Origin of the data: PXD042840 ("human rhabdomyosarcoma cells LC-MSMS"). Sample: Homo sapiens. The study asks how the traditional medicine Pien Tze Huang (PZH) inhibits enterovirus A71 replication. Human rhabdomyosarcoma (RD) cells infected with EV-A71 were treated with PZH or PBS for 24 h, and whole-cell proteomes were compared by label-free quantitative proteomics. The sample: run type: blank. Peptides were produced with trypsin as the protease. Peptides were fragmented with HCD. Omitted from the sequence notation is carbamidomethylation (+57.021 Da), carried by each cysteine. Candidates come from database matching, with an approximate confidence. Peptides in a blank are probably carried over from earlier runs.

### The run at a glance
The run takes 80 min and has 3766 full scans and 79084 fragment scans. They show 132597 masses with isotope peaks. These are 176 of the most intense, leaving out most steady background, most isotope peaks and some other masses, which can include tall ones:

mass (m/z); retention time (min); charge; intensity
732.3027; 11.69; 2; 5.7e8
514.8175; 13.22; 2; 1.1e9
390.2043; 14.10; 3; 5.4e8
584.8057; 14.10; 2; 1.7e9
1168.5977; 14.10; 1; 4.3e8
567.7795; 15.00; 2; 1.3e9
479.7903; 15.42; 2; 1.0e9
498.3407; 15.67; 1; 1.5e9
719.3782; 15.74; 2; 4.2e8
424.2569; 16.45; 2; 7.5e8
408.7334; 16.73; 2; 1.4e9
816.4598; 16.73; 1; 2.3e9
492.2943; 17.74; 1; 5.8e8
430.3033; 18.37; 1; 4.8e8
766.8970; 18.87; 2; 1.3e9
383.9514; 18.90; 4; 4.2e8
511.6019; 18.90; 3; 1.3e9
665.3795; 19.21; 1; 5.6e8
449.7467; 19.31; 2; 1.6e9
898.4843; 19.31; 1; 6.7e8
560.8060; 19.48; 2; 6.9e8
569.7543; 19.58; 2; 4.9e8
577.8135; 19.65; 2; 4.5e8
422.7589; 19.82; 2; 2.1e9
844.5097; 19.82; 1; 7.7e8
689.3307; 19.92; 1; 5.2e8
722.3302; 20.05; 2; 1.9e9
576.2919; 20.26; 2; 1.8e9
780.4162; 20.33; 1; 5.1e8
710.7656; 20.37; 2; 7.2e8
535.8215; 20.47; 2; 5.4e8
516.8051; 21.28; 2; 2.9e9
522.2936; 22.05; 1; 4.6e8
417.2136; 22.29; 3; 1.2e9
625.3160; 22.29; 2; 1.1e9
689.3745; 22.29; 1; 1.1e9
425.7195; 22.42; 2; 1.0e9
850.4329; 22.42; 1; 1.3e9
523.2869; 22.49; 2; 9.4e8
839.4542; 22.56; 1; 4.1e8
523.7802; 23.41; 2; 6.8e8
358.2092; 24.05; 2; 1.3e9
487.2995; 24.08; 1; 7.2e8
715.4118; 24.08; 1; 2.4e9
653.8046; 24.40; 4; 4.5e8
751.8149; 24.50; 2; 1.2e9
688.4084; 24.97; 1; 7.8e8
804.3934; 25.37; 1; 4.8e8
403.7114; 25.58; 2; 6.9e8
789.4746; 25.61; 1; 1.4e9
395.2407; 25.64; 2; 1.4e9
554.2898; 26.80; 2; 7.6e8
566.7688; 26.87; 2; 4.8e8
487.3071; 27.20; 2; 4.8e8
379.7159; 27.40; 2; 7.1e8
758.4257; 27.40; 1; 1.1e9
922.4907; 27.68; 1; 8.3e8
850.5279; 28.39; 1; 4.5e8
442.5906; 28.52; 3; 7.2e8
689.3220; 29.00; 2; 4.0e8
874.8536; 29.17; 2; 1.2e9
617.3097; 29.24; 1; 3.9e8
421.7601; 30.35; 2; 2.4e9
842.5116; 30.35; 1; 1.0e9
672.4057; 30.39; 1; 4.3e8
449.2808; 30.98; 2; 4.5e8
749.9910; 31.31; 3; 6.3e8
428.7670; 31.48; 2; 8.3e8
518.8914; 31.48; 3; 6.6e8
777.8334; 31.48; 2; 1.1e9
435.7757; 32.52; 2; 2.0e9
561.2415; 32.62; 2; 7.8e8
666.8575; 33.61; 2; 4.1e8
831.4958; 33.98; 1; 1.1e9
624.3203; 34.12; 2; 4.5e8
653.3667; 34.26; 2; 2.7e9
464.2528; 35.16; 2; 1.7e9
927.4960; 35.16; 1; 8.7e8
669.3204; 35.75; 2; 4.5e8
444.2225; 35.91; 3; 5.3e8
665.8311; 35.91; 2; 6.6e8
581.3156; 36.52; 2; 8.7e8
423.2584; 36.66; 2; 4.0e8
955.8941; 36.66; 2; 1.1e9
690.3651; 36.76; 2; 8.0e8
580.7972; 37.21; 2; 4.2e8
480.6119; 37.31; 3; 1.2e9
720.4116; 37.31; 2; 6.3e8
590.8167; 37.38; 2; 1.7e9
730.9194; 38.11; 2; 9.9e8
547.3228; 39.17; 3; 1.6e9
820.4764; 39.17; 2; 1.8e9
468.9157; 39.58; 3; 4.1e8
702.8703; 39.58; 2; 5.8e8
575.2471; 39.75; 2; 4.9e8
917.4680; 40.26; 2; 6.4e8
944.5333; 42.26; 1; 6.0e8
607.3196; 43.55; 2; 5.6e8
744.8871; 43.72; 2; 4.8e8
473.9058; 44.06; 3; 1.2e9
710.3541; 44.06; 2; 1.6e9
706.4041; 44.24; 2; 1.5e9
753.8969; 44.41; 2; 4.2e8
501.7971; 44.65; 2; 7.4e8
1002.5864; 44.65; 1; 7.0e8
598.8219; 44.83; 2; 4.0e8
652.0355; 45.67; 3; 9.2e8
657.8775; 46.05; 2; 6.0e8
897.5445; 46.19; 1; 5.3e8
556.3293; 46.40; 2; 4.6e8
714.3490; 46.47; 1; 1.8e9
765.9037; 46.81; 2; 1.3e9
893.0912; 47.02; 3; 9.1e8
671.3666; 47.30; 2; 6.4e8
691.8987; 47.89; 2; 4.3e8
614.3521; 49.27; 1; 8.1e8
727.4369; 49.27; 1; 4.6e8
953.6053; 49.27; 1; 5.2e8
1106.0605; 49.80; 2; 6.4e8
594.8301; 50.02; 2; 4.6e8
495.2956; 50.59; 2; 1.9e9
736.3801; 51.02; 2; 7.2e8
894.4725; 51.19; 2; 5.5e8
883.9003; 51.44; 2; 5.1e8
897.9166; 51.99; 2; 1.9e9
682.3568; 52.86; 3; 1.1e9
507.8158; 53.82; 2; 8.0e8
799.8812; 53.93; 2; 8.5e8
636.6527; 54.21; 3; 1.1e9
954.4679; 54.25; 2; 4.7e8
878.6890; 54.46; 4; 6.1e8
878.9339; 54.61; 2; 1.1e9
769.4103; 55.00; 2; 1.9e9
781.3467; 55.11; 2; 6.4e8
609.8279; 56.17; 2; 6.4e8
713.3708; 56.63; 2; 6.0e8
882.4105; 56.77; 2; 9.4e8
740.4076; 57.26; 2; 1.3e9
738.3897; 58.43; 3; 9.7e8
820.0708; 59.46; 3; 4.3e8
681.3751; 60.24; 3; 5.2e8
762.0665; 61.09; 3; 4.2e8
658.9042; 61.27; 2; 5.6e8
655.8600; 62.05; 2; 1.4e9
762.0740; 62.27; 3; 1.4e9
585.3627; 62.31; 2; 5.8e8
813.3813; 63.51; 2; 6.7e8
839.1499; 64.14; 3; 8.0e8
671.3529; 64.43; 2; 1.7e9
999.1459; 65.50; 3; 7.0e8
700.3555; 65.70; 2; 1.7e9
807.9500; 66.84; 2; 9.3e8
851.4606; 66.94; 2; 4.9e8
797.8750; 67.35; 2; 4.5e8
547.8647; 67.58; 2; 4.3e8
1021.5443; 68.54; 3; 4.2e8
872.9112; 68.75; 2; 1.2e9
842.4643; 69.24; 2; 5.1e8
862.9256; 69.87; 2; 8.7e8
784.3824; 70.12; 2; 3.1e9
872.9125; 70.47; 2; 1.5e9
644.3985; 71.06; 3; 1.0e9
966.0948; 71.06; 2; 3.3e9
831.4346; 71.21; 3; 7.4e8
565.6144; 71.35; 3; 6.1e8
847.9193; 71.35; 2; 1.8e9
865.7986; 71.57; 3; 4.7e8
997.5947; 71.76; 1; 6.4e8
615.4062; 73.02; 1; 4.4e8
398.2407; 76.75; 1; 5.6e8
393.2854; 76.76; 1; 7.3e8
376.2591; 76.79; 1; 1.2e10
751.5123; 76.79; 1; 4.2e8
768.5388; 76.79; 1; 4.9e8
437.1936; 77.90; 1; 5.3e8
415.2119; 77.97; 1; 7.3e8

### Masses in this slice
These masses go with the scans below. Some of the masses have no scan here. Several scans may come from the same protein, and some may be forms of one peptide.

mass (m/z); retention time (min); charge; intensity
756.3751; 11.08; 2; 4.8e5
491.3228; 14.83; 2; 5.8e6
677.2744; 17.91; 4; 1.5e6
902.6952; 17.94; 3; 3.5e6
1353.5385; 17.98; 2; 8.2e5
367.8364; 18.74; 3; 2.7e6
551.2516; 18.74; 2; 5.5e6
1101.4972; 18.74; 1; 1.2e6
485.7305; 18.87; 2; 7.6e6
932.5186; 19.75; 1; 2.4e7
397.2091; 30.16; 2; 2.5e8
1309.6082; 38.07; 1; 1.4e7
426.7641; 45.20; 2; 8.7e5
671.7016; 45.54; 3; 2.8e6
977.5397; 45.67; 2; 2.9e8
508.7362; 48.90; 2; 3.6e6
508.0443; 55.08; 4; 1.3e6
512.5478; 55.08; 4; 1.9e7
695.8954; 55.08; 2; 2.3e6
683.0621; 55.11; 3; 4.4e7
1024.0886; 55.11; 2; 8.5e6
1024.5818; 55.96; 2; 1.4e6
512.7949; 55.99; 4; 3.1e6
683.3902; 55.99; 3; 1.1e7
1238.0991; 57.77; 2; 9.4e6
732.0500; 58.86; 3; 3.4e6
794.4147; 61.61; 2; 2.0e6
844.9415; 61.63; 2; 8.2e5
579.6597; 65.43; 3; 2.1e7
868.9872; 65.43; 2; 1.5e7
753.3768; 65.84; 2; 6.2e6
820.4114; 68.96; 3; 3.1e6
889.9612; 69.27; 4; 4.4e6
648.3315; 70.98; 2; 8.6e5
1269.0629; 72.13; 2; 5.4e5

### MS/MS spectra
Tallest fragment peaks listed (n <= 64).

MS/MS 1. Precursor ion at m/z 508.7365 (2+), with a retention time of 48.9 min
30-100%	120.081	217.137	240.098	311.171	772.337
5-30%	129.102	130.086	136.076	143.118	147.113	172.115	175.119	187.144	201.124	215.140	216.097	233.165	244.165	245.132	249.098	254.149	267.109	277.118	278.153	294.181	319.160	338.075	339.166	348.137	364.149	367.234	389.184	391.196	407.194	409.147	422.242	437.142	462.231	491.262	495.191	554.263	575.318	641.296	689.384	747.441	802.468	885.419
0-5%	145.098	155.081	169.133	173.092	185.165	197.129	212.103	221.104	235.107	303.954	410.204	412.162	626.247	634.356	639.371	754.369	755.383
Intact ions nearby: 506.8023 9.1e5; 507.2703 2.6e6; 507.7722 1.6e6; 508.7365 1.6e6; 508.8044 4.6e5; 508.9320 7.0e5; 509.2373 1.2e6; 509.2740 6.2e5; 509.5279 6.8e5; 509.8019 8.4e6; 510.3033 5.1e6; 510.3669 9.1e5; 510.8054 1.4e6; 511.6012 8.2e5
Call: MIMSFEMK
Est. probability: 99%
Other possibilities: -
Source protein: U2 snRNP-associated SURP motif-containing protein (U2SURP, O15042)
Peak identities:
ion	m/z
immonium F	120.081
y1-H2O	129.102
y1-NH3	130.086
y1	147.113
a2	217.137
b2	245.132
y2	278.153
int(SFE)	364.149
y3-H2O	389.184
y3	407.194
int(MSFE)	495.191
y4	554.263
y5	641.296
y6	772.337
y7	885.419

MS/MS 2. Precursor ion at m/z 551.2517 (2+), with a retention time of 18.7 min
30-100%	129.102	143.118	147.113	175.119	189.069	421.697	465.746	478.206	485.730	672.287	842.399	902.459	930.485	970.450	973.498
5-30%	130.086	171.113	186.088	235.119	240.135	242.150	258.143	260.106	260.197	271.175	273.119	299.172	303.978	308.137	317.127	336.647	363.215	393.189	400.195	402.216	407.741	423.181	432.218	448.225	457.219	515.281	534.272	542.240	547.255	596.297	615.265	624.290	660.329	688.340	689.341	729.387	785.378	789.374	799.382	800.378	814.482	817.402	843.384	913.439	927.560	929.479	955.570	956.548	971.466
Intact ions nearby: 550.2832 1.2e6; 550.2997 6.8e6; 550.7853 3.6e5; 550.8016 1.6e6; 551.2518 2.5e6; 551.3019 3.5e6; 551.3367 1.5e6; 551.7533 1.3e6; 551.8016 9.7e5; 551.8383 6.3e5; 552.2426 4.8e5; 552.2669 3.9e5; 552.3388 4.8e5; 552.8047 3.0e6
Call: MGAGLGHGMDR
Est. probability: 99%
Other possibilities: -
Source protein: Heterogeneous nuclear ribonucleoprotein M (HNRNPM, P52272)
Peak identities:
ion	m/z
int(GL-CO)	143.118
int(GL)	171.113
y1	175.119
int(GAG)	186.088
b2	189.069
int(AGL)	242.150
b3	260.106
y2-NH3	273.119
int(GAGL)	299.172
y5 2+	308.137
b4	317.127
y6 2+	336.647
y7 2+	393.189
y8 2+	421.697
y9 2+	457.219
y4	478.206
y10 2+	485.730
precursor-H2O 2+	542.240
a7	596.297
y5	615.265
b7	624.290
y6	672.287
y7	785.378
y8	842.399
y9	913.439
y10	970.450

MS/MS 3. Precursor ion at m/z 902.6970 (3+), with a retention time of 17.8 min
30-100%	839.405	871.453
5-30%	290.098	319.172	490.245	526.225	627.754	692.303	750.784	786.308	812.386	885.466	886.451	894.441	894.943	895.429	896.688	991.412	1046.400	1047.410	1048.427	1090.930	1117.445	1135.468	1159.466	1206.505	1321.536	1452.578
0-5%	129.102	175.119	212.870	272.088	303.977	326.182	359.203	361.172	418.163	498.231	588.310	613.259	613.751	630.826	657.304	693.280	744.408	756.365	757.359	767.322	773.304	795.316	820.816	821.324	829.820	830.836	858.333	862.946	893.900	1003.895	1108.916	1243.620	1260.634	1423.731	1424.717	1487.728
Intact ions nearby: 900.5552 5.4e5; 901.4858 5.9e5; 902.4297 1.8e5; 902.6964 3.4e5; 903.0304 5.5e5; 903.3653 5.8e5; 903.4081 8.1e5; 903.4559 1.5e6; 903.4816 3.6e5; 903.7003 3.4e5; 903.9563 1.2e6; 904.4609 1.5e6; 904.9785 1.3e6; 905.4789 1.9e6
Call: SSDVHSSGSSDAHMDASGPSDSDMPSR
Est. probability: 99%
Other possibilities: -
Source protein: U2 snRNP-associated SURP motif-containing protein (U2SURP, O15042)
Peak identities:
ion	m/z
y1	175.119
b3-H2O	272.088
b3	290.098
y3	359.203
y4	490.245
a5	498.231
b5	526.225
b6	613.259
b13 2+	627.754
y6	692.303
b14 2+	693.280
b15 2+	750.784
b16 2+	786.308
y15 2+	795.316
b17-H2O 2+	820.816
b17-H2O 2+ isotope	821.324
b17 2+	829.820
y16 2+	830.836
b18 2+	858.333
precursor-H2O 3+	896.688
y9	991.412
y20 2+	1003.895
b11	1046.400
y21 2+	1047.410
y10	1048.427
y22 2+	1090.930
b23 2+	1108.916
b12	1117.445
y11	1135.468
y23 2+	1159.466
y12	1206.505
y13	1321.536
y14	1452.578

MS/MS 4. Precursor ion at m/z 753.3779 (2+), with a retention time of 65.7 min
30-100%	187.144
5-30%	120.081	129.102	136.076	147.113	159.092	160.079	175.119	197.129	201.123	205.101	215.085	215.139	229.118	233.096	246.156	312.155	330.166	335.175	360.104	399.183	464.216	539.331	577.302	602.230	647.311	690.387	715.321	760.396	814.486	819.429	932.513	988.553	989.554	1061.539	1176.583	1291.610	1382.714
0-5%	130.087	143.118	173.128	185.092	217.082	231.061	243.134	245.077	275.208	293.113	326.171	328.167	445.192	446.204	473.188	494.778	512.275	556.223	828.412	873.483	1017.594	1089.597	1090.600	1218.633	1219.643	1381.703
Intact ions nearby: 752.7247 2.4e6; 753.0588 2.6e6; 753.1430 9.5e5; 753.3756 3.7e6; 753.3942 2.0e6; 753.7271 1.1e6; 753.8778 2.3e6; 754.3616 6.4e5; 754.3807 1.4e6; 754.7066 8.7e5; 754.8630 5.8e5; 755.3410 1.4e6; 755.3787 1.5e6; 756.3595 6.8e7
Call: TLN[Deamidated]DELEIIEGMK
Est. probability: 99%
Other possibilities: -
Source protein: 60 kDa heat shock protein, mitochondrial (HSPD1, P10809)
Peak identities:
ion	m/z
y1-H2O	129.102
y1-NH3	130.087
y1	147.113
a2	187.144
b2-H2O	197.129
int(LN[Deamidated]-CO)	201.123
b2	215.139
int(DE-CO)	217.082
int(LN[Deamidated])	229.118
int(N[Deamidated]D)	231.061
int(EL)	243.134
int(DE)	245.077
b3-H2O	312.155
b3	330.166
y3	335.175
int(N[Deamidated]DE)	360.104
b4	445.192
y4-H2O	446.204
y4	464.216
int(LN[Deamidated]DE)	473.188
b5-H2O	556.223
y5	577.302
y6	690.387
y7	819.429
y8	932.513
y10	1176.583
y11	1291.610

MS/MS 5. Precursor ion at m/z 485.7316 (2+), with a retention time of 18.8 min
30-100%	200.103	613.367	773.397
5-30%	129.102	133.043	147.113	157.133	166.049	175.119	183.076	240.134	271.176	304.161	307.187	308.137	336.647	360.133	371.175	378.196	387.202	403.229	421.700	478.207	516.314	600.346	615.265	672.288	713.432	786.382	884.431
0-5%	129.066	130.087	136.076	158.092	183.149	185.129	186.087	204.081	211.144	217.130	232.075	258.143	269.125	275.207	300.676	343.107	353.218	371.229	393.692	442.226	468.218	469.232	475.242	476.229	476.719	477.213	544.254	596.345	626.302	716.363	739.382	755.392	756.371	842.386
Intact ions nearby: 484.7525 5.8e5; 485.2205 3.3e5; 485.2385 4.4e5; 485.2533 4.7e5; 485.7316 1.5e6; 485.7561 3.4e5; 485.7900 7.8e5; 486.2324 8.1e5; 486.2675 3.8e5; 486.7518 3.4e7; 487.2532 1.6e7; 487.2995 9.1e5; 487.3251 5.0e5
Compared with scan 2, the neutral mass is about 131.04 Da lighter. Recurring here: scan 2's y1, y4, y5, y5 2+, y6, y6 2+, y8 and y8 2+. Moved by the same mass: scan 2's b3 to 129.066 (b2 here), b4 to 186.087 (b3 here).
Call: GAGLGHGMDR
Est. probability: 99%
Other possibilities: -
Source protein: Heterogeneous nuclear ribonucleoprotein M (HNRNPM, P52272)
Peak identities:
ion	m/z
b2	129.066
a3	158.092
y1	175.119
b3	186.087
y5 2+	308.137
y6 2+	336.647
y8 2+	421.700
b6-H2O	475.242
precursor-H2O 2+	476.719
precursor-NH3 2+	477.213
y4	478.207
y5	615.265
y6	672.288
y8	842.386

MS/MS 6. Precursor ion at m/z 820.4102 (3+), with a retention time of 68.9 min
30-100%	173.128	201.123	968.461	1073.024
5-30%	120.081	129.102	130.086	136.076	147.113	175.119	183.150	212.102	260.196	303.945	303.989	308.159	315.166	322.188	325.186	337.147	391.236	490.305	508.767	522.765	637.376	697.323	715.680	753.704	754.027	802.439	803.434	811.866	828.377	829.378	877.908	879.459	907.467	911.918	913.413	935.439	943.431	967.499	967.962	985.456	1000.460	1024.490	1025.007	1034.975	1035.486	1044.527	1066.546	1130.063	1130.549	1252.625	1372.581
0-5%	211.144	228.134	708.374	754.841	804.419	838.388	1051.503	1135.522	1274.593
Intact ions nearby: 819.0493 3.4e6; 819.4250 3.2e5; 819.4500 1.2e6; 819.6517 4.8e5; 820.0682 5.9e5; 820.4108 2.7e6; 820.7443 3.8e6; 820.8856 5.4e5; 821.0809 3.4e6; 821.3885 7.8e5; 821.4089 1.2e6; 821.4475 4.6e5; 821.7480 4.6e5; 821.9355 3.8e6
Call: not identified

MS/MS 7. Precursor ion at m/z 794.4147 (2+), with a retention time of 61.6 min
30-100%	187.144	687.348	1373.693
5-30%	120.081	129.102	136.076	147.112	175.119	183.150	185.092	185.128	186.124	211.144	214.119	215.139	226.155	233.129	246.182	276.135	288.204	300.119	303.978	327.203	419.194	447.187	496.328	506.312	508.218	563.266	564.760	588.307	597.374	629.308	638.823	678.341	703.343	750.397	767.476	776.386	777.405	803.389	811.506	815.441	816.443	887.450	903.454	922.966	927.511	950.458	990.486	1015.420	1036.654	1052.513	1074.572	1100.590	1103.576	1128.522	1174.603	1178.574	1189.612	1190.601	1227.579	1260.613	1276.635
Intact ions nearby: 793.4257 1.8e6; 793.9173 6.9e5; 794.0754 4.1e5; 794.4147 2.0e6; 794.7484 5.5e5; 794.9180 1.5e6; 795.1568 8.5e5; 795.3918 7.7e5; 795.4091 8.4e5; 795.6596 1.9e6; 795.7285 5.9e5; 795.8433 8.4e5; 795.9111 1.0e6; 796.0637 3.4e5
Call: TLPSDFCGLTHLVK
Est. probability: 99%
Other possibilities: -
Source protein: Leucine-rich repeat-containing protein 59 (LRRC59, Q96AG4)
Peak identities:
ion	m/z
immonium F	120.081
y1-H2O	129.102
y1	147.112
int(LP-CO)	183.150
int(PS)	185.092
a2	187.144
int(LP)	211.144
b2	215.139
y2	246.182
int(PSD)	300.119
int(PSDF)	447.187
y4	496.328
y5	597.374
y11 2+	638.823
y12-H2O 2+	678.341
y12 2+	687.348
y7	767.476
y8	927.511
y9	1074.572
y10	1189.612
y11	1276.635
y12	1373.693

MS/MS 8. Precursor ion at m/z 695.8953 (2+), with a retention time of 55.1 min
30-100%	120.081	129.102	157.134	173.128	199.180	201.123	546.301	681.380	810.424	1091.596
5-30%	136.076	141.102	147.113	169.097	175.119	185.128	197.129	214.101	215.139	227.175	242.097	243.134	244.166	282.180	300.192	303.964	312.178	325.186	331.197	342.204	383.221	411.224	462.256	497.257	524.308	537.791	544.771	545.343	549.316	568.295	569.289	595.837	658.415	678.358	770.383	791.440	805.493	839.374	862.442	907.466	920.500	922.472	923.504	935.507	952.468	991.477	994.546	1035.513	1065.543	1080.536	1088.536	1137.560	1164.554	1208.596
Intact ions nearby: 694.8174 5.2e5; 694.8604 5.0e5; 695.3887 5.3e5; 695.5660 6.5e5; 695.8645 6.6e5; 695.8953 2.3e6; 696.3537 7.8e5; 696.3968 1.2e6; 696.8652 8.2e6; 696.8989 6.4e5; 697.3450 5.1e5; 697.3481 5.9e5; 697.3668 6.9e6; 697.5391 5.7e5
Call: SIVPALEIANAHR
Est. probability: 99%
Other possibilities: -
Source protein: 60 kDa heat shock protein, mitochondrial (HSPD1, P10809)
Peak identities:
ion	m/z
int(PA-CO)	141.102
int(AL-CO)	157.134
int(PA)	169.097
a2	173.128
y1	175.119
int(AL)	185.128
int(VP)	197.129
b2	201.123
int(LE-CO)	215.139
int(LE)	243.134
b3-H2O	282.180
b3	300.192
y2	312.178
int(PALE)	411.224
y8 2+	462.256
y4	497.257
int(PALEI)	524.308
y10-NH3 2+	537.791
y10 2+	546.301
y5	568.295
y11 2+	595.837
y6	681.380
y7	810.424
y8	923.504
y9	994.546
y10	1091.596

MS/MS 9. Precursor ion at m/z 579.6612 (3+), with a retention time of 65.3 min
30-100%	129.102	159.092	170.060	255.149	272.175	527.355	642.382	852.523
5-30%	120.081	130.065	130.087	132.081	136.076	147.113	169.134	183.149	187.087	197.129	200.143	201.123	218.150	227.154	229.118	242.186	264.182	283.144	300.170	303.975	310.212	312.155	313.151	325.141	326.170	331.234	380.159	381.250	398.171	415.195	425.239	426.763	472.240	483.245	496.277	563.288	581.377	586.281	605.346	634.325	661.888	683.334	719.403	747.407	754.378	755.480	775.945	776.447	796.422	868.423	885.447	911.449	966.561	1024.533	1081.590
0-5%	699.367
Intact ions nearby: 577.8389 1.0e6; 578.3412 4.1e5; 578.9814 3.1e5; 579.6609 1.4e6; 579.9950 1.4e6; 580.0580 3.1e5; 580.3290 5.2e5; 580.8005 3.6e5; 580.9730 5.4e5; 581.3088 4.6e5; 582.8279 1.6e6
Call: WLDLKDNPLDPVLAK
Est. probability: 99%
Other possibilities: -
Source protein: Leucine-rich repeat-containing protein 59 (LRRC59, Q96AG4)
Peak identities:
ion	m/z
y1-H2O	129.102
y1-NH3	130.087
y1	147.113
immonium W	159.092
int(PV-CO)	169.134
int(PV)	197.129
y2-NH3	201.123
y2	218.150
int(LD)	229.118
int(LK)	242.186
y5 2+	264.182
a2	272.175
b2	300.170
int(PVL)	310.212
int(DPV)	312.155
int(PLD)	326.170
y3	331.234
int(PVLA)	381.250
b3	415.195
int(LDPV)	425.239
y8 2+	426.763
int(DLKD)	472.240
y5	527.355
y11 2+	605.346
y6	642.382
y12 2+	661.888
y13 2+	719.403
b6-NH3	754.378
y14 2+	775.945
y14 2+ isotope	776.447
y8	852.523
b7-NH3	868.423
b7	885.447
y9	966.561
y10	1081.590

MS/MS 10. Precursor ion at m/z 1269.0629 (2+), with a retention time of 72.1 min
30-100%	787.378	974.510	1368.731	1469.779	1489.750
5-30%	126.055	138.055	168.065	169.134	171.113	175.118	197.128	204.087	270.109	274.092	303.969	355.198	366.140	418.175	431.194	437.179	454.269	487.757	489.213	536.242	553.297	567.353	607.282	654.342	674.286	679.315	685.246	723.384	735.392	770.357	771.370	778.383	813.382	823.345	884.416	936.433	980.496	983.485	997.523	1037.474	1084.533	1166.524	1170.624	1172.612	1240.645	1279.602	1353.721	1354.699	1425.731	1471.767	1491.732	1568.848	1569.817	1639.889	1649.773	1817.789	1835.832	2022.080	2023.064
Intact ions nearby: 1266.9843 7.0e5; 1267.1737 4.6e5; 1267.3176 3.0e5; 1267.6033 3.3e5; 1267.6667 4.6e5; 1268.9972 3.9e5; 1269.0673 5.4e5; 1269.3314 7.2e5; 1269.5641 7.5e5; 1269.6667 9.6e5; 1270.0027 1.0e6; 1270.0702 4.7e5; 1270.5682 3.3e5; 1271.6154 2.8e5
Call: NTGDADQWCPLLETLTDAEMEK
Est. probability: 90%
Other possibilities: -
Source protein: SWI/SNF-related matrix-associated actin-dependent regulator of chromatin subfamily B member 1 (SMARCB1, Q12824)
Peak identities:
ion	m/z
y4	536.242
y5	607.282
b7-NH3	685.246
y7	823.345
y8	936.433
y9	1037.474
y10	1166.524
y11	1279.602
y13	1489.750
y14	1649.773
y15	1835.832
Further peaks fit a co-eluting peptide: AM[Oxidation]QAAGQIPATALLPTMTPDGLAVTPTPVPVVGSQMTR/3 at m/z 1269.00, with y1 175.118, b4 418.175, b5 489.213, y6 679.315, y7 778.383, b8 787.378, y9 974.510, y11 1170.624, b14 1353.721, y13 1368.731, y14 1469.779, y15 1568.848, y16 1639.889

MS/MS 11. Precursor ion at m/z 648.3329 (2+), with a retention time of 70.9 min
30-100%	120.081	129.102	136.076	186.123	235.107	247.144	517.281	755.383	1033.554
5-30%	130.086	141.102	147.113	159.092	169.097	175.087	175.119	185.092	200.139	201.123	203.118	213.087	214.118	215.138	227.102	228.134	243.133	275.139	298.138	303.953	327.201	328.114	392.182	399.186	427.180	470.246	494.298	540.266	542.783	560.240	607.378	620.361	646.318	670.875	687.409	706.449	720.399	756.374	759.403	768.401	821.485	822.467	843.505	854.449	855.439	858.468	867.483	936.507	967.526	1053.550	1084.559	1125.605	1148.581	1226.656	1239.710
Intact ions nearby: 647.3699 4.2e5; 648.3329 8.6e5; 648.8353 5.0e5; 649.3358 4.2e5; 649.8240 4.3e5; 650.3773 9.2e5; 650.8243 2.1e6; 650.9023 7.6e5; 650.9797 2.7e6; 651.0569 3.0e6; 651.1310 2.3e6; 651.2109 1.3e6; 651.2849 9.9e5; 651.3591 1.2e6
Call: DFPDDVISFIK
Est. probability: 99%
Other possibilities: -
Source protein: Semaphorin-3D (SEMA3D, O95025)
Peak identities:
ion	m/z
immonium F	120.081
y1-H2O	129.102
y1-NH3	130.086
y1	147.113
a2	235.107
int(PDD)	328.114
int(PDDV)	427.180
y4	494.298
y9 2+	517.281
int(PDDVI)	540.266
y5	607.378
y6	706.449
y7	821.485
y8	936.507
y9	1033.554

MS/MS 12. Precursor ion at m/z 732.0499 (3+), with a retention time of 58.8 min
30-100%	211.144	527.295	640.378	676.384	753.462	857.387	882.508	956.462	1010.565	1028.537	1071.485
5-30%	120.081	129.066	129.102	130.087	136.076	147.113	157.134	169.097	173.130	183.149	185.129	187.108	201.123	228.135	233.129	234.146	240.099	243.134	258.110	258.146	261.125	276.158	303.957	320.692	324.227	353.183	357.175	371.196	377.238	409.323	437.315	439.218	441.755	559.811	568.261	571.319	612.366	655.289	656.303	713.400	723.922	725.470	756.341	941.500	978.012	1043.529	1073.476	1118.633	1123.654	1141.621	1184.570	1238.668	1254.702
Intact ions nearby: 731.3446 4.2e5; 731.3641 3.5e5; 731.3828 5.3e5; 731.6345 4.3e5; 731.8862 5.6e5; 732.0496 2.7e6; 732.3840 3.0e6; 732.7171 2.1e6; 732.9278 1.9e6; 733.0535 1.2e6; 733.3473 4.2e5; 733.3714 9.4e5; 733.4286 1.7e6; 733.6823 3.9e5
Call: RIQEIIEQLDVTTSEYEK
Est. probability: 99%
Other possibilities: -
Source protein: 60 kDa heat shock protein, mitochondrial (HSPD1, P10809)
Peak identities:
ion	m/z
y1-H2O	129.102
y1-NH3	130.087
immonium Y	136.076
y1	147.113
int(VT-CO)	173.130
int(VT)	201.123
int(QE-H2O)	240.099
int(EI)	243.134
int(QE)	258.110
y2-H2O	258.146
y2	276.158
b5 2+	320.692
int(QLD)	357.175
b6 2+	377.238
y3	439.218
b7 2+	441.755
b4	527.295
y4	568.261
b5	640.378
y5	655.289
a6	725.470
b6	753.462
y6	756.341
y7	857.387
b7	882.508
y8	956.462
b8	1010.565
y9	1071.485
b9	1123.654
y10	1184.570
b10	1238.668

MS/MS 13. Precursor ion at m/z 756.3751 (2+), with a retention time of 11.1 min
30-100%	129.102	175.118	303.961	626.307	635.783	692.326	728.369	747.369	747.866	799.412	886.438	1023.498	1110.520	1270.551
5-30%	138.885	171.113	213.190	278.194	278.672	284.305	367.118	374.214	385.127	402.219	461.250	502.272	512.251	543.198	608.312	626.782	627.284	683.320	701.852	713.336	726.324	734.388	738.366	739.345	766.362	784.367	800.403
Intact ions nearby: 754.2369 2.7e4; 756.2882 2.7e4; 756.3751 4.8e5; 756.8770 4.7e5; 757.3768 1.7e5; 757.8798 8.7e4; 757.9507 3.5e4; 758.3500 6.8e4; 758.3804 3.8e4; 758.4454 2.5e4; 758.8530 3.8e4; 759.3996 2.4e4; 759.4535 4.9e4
Call: KICSHSAPEQQAR
Est. probability: 99%
Other possibilities: -
Source protein: Surfeit locus protein 6 (SURF6, O75683)
Peak identities:
ion	m/z
y1	175.118
int(CSH-H2O)	367.118
y3	374.214
int(CSH)	385.127
b3	402.219
y4	502.272
y9 2+	512.251
b5	626.307
y11-H2O 2+	626.782
y11-H2O 2+ isotope	627.284
y11 2+	635.783
y12-H2O 2+	683.320
y12 2+	692.326
b6	713.336
y6	728.369
precursor-H2O 2+	747.369
precursor-NH3 2+	747.866
b7-H2O	766.362
b7	784.367
y7	799.412
y8	886.438
y9	1023.498
y10	1110.520
y11	1270.551

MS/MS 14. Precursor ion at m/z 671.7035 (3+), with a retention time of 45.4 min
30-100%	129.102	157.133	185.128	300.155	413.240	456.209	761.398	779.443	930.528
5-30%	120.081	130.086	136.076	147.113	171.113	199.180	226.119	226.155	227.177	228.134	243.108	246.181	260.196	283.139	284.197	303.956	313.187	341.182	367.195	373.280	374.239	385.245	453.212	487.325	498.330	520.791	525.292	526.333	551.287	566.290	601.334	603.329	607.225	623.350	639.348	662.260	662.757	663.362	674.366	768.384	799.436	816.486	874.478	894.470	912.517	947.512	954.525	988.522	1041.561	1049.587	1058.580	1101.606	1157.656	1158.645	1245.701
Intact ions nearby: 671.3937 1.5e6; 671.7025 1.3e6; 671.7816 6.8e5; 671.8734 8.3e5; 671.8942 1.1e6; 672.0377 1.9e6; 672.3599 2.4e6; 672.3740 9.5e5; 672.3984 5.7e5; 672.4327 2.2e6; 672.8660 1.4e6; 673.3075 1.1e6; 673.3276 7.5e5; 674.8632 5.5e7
Call: PKDDPSKPVHLTAFLGYK
Est. probability: 99%
Other possibilities: -
Source protein: Large ribosomal subunit protein uL3 (RPL3, P39023)
Peak identities:
ion	m/z
immonium F	120.081
y1-H2O	129.102
y1-NH3	130.086
immonium Y	136.076
y1	147.113
b2	226.155
a3	313.187
b3	341.182
y3	367.195
b4	456.209
y9 2+	525.292
b10 2+	551.287
y11 2+	623.350
y17 3+	639.348
b7	768.384
y14 2+	779.443
y7	799.436
y16 2+	894.470
y8	912.517
y9	1049.587
y11	1245.701

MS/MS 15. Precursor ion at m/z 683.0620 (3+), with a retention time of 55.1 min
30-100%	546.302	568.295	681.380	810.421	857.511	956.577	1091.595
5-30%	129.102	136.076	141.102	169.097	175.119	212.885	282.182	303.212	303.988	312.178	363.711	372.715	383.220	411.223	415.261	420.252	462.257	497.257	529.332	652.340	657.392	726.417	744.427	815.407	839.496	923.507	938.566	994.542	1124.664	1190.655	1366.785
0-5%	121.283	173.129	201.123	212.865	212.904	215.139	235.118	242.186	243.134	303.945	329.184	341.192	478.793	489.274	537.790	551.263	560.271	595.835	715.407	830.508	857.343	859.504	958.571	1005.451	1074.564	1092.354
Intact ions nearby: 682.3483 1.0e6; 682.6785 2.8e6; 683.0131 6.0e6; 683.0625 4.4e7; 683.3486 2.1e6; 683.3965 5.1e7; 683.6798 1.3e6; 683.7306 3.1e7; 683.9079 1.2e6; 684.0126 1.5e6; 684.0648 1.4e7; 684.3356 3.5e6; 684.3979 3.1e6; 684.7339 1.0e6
Relative to scan 8, the neutral mass is about 656.39 Da heavier. Recurring here: scan 8's y6, y7, y8, y8 2+, y9, y10, y10 2+ and y11 2+. Shifted by that mass: that scan's b2 to 857.511 (b8 here), b3 to 956.577 (b9 here).
Call: KISSIQSIVPALEIANAHR
Est. probability: 99%
Other possibilities: -
Source protein: 60 kDa heat shock protein, mitochondrial (HSPD1, P10809)
Peak identities:
ion	m/z
int(PA-CO)	141.102
int(PA)	169.097
int(IS-CO)	173.129
y1	175.119
int(IS)	201.123
int(LE-CO)	215.139
b2	242.186
int(LE)	243.134
int(PAL)	282.182
y2	312.178
int(SIQ)	329.184
y6 2+	341.192
b7-H2O 2+	363.711
b7 2+	372.715
y3	383.220
int(PALE)	411.223
b8-H2O 2+	420.252
y8 2+	462.257
b9 2+	478.793
y4	497.257
b5	529.332
y10-NH3 2+	537.790
y10 2+	546.302
y5-NH3	551.263
y5	568.295
y11 2+	595.835
b6	657.392
y6	681.380
b7-H2O	726.417
b7	744.427
y7	810.421
b8-H2O	839.496
b8	857.511
b17-H2O 2+	859.504
y8	923.507
b9-H2O	938.566
b9	956.577
y9	994.542
y10-NH3	1074.564
y10	1091.595
b11	1124.664
y11	1190.655
b13	1366.785

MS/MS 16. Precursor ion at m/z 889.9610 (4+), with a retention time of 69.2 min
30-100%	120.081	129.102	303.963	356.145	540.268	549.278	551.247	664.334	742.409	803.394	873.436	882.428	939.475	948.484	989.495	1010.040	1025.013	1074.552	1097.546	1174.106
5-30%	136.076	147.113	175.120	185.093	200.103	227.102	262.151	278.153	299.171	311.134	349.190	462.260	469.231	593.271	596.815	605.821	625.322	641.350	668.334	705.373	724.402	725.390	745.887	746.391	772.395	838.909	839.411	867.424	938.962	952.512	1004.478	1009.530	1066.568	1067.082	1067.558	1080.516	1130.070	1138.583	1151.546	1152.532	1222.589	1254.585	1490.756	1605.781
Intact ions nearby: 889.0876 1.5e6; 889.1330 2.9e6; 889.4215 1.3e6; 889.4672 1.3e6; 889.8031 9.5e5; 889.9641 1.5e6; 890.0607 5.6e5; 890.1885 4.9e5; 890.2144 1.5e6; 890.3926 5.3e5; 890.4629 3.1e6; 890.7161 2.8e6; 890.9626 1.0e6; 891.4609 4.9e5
Call: QSKPVTTPEEIAQVATISAN[Deamidated]GDKEIGNIISDAMK
Est. probability: 99%
Other possibilities: -
Source protein: 60 kDa heat shock protein, mitochondrial (HSPD1, P10809)
Peak identities:
ion	m/z
y1-H2O	129.102
y1	147.113
int(AQ)	200.103
int(PE)	227.102
b5-NH3 2+	262.151
y2	278.153
int(AQV)	299.171
y3	349.190
int(PEE)	356.145
int(PEEI)	469.231
b10-H2O 2+	540.268
b10 2+	549.278
y5	551.247
b11-H2O 2+	596.815
b11 2+	605.821
int(PVTTPE)	625.322
y6	664.334
b13 2+	705.373
b7-H2O	724.402
b7-NH3	725.390
b7	742.409
y14 2+	745.887
b14-NH3 2+	746.391
y15 2+	803.394
y16 2+	838.909
y16 2+ isotope	839.411
y17 2+	882.428
y18 2+	938.962
y9	948.484
y19 2+	989.495
y20 2+	1025.013
y21 2+	1074.552
b10-NH3	1080.516
b10	1097.546
y22-NH3 2+	1130.070
y22 2+	1138.583
y23 2+	1174.106
y14	1490.756
y15	1605.781

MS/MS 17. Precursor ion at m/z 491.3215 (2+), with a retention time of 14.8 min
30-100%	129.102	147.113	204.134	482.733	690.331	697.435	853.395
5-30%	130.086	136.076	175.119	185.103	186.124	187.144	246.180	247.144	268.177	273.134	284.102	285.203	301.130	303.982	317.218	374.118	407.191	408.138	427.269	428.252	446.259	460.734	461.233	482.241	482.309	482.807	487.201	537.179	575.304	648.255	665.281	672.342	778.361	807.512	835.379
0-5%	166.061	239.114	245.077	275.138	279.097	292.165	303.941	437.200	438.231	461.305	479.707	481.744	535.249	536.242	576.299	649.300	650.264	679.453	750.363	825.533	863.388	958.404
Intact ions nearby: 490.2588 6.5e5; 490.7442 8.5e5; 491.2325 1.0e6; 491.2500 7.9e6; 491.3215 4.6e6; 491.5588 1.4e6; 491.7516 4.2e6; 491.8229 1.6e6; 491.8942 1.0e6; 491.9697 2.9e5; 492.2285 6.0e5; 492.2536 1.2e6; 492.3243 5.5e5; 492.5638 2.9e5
Call: KRPLALQR
Est. probability: 90%
Other possibilities: -
Source protein: U3 small nucleolar RNA-interacting protein 2 (RRP9, O43818)
Peak identities:
ion	m/z
y1	175.119
b2-NH3	268.177
b2	285.203
y7 2+	427.269
precursor-H2O 2+	482.309
precursor-NH3 2+	482.807
b6	679.453
y6	697.435
b7	807.512
Further peaks fit a co-eluting peptide: KYDEELGK/2 at m/z 491.25, with y1 147.113, y2 204.134, b2 292.165, y3 317.218, b3 407.191, y4 446.259, y5 575.304, y6 690.331, b6 778.361, b7 835.379, y7 853.395

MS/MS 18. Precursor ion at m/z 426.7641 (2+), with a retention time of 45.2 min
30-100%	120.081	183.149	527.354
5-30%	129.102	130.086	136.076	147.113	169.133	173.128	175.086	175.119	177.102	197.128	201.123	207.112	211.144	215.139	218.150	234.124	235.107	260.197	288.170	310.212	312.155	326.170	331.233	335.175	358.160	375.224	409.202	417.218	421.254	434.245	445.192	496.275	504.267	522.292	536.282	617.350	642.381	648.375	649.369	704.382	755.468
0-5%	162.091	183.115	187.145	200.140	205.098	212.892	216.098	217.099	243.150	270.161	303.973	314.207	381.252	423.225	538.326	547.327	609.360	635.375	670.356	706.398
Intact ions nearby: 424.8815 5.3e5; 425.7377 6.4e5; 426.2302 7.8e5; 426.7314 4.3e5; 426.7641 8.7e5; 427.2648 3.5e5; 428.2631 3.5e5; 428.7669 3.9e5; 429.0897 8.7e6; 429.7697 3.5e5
Compared with scan 9, this peptide measures about 884.45 Da lighter. The peaks in common include scan 9's y1, y2, y3, y5 and y6.
Call: PLDPVLAK
Est. probability: 99%
Other possibilities: -
Source protein: Leucine-rich repeat-containing protein 59 (LRRC59, Q96AG4)
Peak identities:
ion	m/z
y1-H2O	129.102
y1-NH3	130.086
y1	147.113
a2	183.149
y2-H2O	200.140
y2-NH3	201.123
b2	211.144
y2	218.150
int(PVL)	310.212
int(DPV)	312.155
y3-NH3	314.207
b3	326.170
y3	331.233
int(PVLA)	381.252
b4	423.225
b5	522.292
y5	527.354
b6	635.375
y6	642.381
y7	755.468

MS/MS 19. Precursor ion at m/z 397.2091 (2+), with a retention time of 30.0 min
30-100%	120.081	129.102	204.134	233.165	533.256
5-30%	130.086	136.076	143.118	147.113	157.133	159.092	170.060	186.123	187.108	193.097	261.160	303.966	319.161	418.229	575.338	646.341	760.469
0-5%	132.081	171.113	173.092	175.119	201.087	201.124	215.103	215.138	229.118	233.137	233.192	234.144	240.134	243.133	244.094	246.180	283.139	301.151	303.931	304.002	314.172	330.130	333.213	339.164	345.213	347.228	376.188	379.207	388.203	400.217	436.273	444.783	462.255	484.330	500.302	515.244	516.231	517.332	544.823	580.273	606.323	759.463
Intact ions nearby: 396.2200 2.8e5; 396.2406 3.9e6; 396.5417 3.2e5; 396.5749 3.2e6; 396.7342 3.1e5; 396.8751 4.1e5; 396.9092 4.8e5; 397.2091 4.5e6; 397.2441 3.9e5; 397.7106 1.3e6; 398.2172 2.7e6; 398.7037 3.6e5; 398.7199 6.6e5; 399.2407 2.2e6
Call: FIDTT[Dehydrated]SK
Est. probability: 45%
Other possibilities: FIDT[Dehydrated]TSK, 40%; something unlisted, 15%
Source protein: Large ribosomal subunit protein uL3 (RPL3, P39023) (or a close relative)
Peak identities under the best match:
ion	m/z
immonium F	120.081
y1-H2O	129.102
y1-NH3	130.086
y1	147.113
int(ID-CO)	201.124
int(ID)	229.118
a2	233.165
y2	234.144
b2	261.160
b3	376.188
precursor-H2O 2+	388.203
y4-H2O	400.217
y4	418.229
y5-H2O	515.244
y5-NH3	516.231
y5	533.256
y6	646.341

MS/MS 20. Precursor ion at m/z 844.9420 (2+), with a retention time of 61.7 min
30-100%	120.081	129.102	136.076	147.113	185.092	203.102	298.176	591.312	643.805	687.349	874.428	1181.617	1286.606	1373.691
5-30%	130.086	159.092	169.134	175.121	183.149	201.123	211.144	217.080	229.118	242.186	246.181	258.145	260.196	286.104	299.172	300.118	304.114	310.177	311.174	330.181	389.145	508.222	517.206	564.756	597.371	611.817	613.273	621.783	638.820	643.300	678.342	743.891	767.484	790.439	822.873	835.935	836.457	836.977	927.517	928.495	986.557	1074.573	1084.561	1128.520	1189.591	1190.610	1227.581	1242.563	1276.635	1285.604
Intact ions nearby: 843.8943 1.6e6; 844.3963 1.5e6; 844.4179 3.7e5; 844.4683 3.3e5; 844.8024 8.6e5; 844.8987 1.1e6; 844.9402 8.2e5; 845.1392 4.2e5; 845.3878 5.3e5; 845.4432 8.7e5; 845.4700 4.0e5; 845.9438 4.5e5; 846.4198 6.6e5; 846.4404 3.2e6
Compared with scan 7, the neutral mass is about 101.05 Da heavier. Shared peaks include that scan's y7, y8, y9, y10, y11, y11 2+, y12 and y12 2+.
Call: TTLPSDFCGLTHLVK
Est. probability: 99%
Other possibilities: -
Source protein: Leucine-rich repeat-containing protein 59 (LRRC59, Q96AG4)
Peak identities:
ion	m/z
immonium F	120.081
y1-H2O	129.102
y1-NH3	130.086
y1	147.113
b2-H2O	185.092
b2	203.102
y2	246.181
b3-H2O	298.176
int(PSD)	300.118
y5	597.371
y11 2+	638.820
y12-H2O 2+	678.342
y12 2+	687.349
y13 2+	743.891
y7	767.484
precursor-H2O 2+	835.935
y8	927.517
y9	1074.573
y10	1189.591
y11	1276.635
y12	1373.691

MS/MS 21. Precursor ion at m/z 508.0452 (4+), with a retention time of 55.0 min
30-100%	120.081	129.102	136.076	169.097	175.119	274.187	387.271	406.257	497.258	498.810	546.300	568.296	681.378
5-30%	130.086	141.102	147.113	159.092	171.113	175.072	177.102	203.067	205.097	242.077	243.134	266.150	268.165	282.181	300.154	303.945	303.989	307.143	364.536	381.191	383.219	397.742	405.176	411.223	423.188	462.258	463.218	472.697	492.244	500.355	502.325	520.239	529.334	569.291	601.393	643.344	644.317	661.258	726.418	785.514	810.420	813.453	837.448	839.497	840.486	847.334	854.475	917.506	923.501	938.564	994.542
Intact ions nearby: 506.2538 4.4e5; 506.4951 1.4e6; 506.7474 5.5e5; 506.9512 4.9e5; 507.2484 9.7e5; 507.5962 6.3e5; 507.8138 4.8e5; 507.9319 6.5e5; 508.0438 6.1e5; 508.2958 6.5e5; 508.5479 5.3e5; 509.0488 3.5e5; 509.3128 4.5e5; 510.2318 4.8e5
Compared with scan 15, this peptide measures about 18.01 Da lighter. Shared peaks include that scan's y4, y5, y6, y7, y8, y8 2+, y9 and y10 2+. Shifted by that mass: that scan's b7 to 726.418, b8 to 839.497, b9 to 938.564.
Call: KISSIQS[Dehydrated]IVPALEIANAHR
Est. probability: 75%
Other possibilities: KIS[Dehydrated]SIQSIVPALEIANAHR, 5%; KISS[Dehydrated]IQSIVPALEIANAHR, 5%; something unlisted, 15%
Source protein: 60 kDa heat shock protein, mitochondrial (HSPD1, P10809)
Peak identities under the best match:
ion	m/z
y1	175.119
int(VPA)	268.165
int(S[Dehydrated]IV)	282.181
y10 3+	364.536
y3	383.219
int(PALE)	411.223
y8 2+	462.258
y4	497.258
b5	529.334
y10 2+	546.300
y5	568.296
y6	681.378
b7	726.418
y7	810.420
b8	839.497
y8	923.501
b9	938.564
y9	994.542

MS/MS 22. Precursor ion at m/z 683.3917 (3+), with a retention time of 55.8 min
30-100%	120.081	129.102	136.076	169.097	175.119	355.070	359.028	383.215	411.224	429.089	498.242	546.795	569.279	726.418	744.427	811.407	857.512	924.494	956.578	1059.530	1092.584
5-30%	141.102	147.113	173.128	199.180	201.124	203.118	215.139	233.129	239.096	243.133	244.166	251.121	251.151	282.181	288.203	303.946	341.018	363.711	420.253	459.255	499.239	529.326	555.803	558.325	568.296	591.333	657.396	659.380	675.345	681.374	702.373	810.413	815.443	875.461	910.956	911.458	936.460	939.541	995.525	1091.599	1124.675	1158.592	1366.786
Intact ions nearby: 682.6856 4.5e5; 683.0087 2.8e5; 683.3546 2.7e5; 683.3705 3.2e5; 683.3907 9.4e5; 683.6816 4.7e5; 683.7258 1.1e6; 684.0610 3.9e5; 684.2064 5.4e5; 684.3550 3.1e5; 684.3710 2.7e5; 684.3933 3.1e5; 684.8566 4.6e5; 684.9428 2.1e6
Against scan 15, the neutral mass is about 0.99 Da heavier. Shared peaks include scan 15's b6, b7, b8, b9, b11, b13, y1 and y3. Shifted by that mass: that scan's y4 to 498.242, y5 to 569.279, y7 to 811.407, y8 to 924.494, y9 to 995.525.
Call: KISSIQSIVPALEIAN[Deamidated]AHR
Est. probability: 99%
Other possibilities: -
Source protein: 60 kDa heat shock protein, mitochondrial (HSPD1, P10809)
Peak identities:
ion	m/z
int(PA-CO)	141.102
int(PA)	169.097
int(IS-CO)	173.128
y1	175.119
int(IS)	201.124
int(LE-CO)	215.139
int(LE)	243.133
int(PAL)	282.181
b7-H2O 2+	363.711
y3	383.215
int(PALE)	411.224
b8-H2O 2+	420.253
y4	498.242
y10 2+	546.795
y5	569.279
b6	657.396
b7-H2O	726.418
b7	744.427
y7	811.407
b8	857.512
y8	924.494
b9-NH3	939.541
b9	956.578
y9	995.525
y10	1092.584
b11	1124.675
b13	1366.786

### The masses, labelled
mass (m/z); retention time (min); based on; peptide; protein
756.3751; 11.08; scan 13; KICSHSAPEQQAR; SURF6
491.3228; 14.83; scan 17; KRPLALQR; RRP9
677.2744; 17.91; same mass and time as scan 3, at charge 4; SSDVHSSGSSDAHMDASGPSDSDMPSR; U2SURP
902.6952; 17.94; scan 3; SSDVHSSGSSDAHMDASGPSDSDMPSR; U2SURP
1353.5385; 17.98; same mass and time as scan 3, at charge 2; SSDVHSSGSSDAHMDASGPSDSDMPSR; U2SURP
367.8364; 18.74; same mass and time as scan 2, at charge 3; MGAGLGHGMDR; HNRNPM
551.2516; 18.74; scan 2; MGAGLGHGMDR; HNRNPM
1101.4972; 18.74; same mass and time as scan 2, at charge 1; MGAGLGHGMDR; HNRNPM
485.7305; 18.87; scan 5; GAGLGHGMDR; HNRNPM
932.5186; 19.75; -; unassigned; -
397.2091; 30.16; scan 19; FIDTT[Dehydrated]SK (site uncertain); RPL3 (or a close relative)
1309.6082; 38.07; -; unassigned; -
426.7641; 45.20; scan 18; PLDPVLAK; LRRC59
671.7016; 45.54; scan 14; PKDDPSKPVHLTAFLGYK; RPL3
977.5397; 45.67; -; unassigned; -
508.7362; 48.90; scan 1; MIMSFEMK; U2SURP
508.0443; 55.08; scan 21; KISSIQS[Dehydrated]IVPALEIANAHR (site uncertain); HSPD1
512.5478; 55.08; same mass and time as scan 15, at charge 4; KISSIQSIVPALEIANAHR; HSPD1
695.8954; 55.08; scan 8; SIVPALEIANAHR; HSPD1
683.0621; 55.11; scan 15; KISSIQSIVPALEIANAHR; HSPD1
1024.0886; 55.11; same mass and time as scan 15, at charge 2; KISSIQSIVPALEIANAHR; HSPD1
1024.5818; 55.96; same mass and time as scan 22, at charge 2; KISSIQSIVPALEIAN[Deamidated]AHR; HSPD1
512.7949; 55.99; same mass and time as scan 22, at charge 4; KISSIQSIVPALEIAN[Deamidated]AHR; HSPD1
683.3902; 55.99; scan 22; KISSIQSIVPALEIAN[Deamidated]AHR; HSPD1
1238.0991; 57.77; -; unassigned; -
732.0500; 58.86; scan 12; RIQEIIEQLDVTTSEYEK; HSPD1
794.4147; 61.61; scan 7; TLPSDFCGLTHLVK; LRRC59
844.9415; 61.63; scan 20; TTLPSDFCGLTHLVK; LRRC59
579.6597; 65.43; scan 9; WLDLKDNPLDPVLAK; LRRC59
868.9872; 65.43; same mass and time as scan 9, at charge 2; WLDLKDNPLDPVLAK; LRRC59
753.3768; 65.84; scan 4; TLN[Deamidated]DELEIIEGMK; HSPD1
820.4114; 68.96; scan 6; unassigned; -
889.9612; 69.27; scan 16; QSKPVTTPEEIAQVATISAN[Deamidated]GDKEIGNIISDAMK; HSPD1
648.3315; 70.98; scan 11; DFPDDVISFIK; SEMA3D
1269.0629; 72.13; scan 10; NTGDADQWCPLLETLTDAEMEK; SMARCB1

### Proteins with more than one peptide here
- Scans 1 and 3: 2 peptides of U2 snRNP-associated SURP motif-containing protein (U2SURP, O15042). These scans cover residues 18-44 and 342-349 of its 1029 residues.
- Scans 2 and 5: 2 peptides of Heterogeneous nuclear ribonucleoprotein M (HNRNPM, P52272). These scans cover residues 419-429 of its 730 residues.
- Scans 4, 8, 12, 15, 16, 21 and 22: 5 peptides of 60 kDa heat shock protein, mitochondrial (HSPD1, P10809). These scans cover residues 158-191, 206-218, 250-268 and 370-387 of its 573 residues.
- Scans 7, 9, 18 and 20: 4 peptides of Leucine-rich repeat-containing protein 59 (LRRC59, Q96AG4). These scans cover residues 52-66 and 112-126 of its 307 residues.
- Scans 14 and 19: 2 peptides of Large ribosomal subunit protein uL3 (RPL3, P39023). These scans cover residues 33-50 and 367-373 of its 403 residues. 1 of the peptides could also come from a close relative.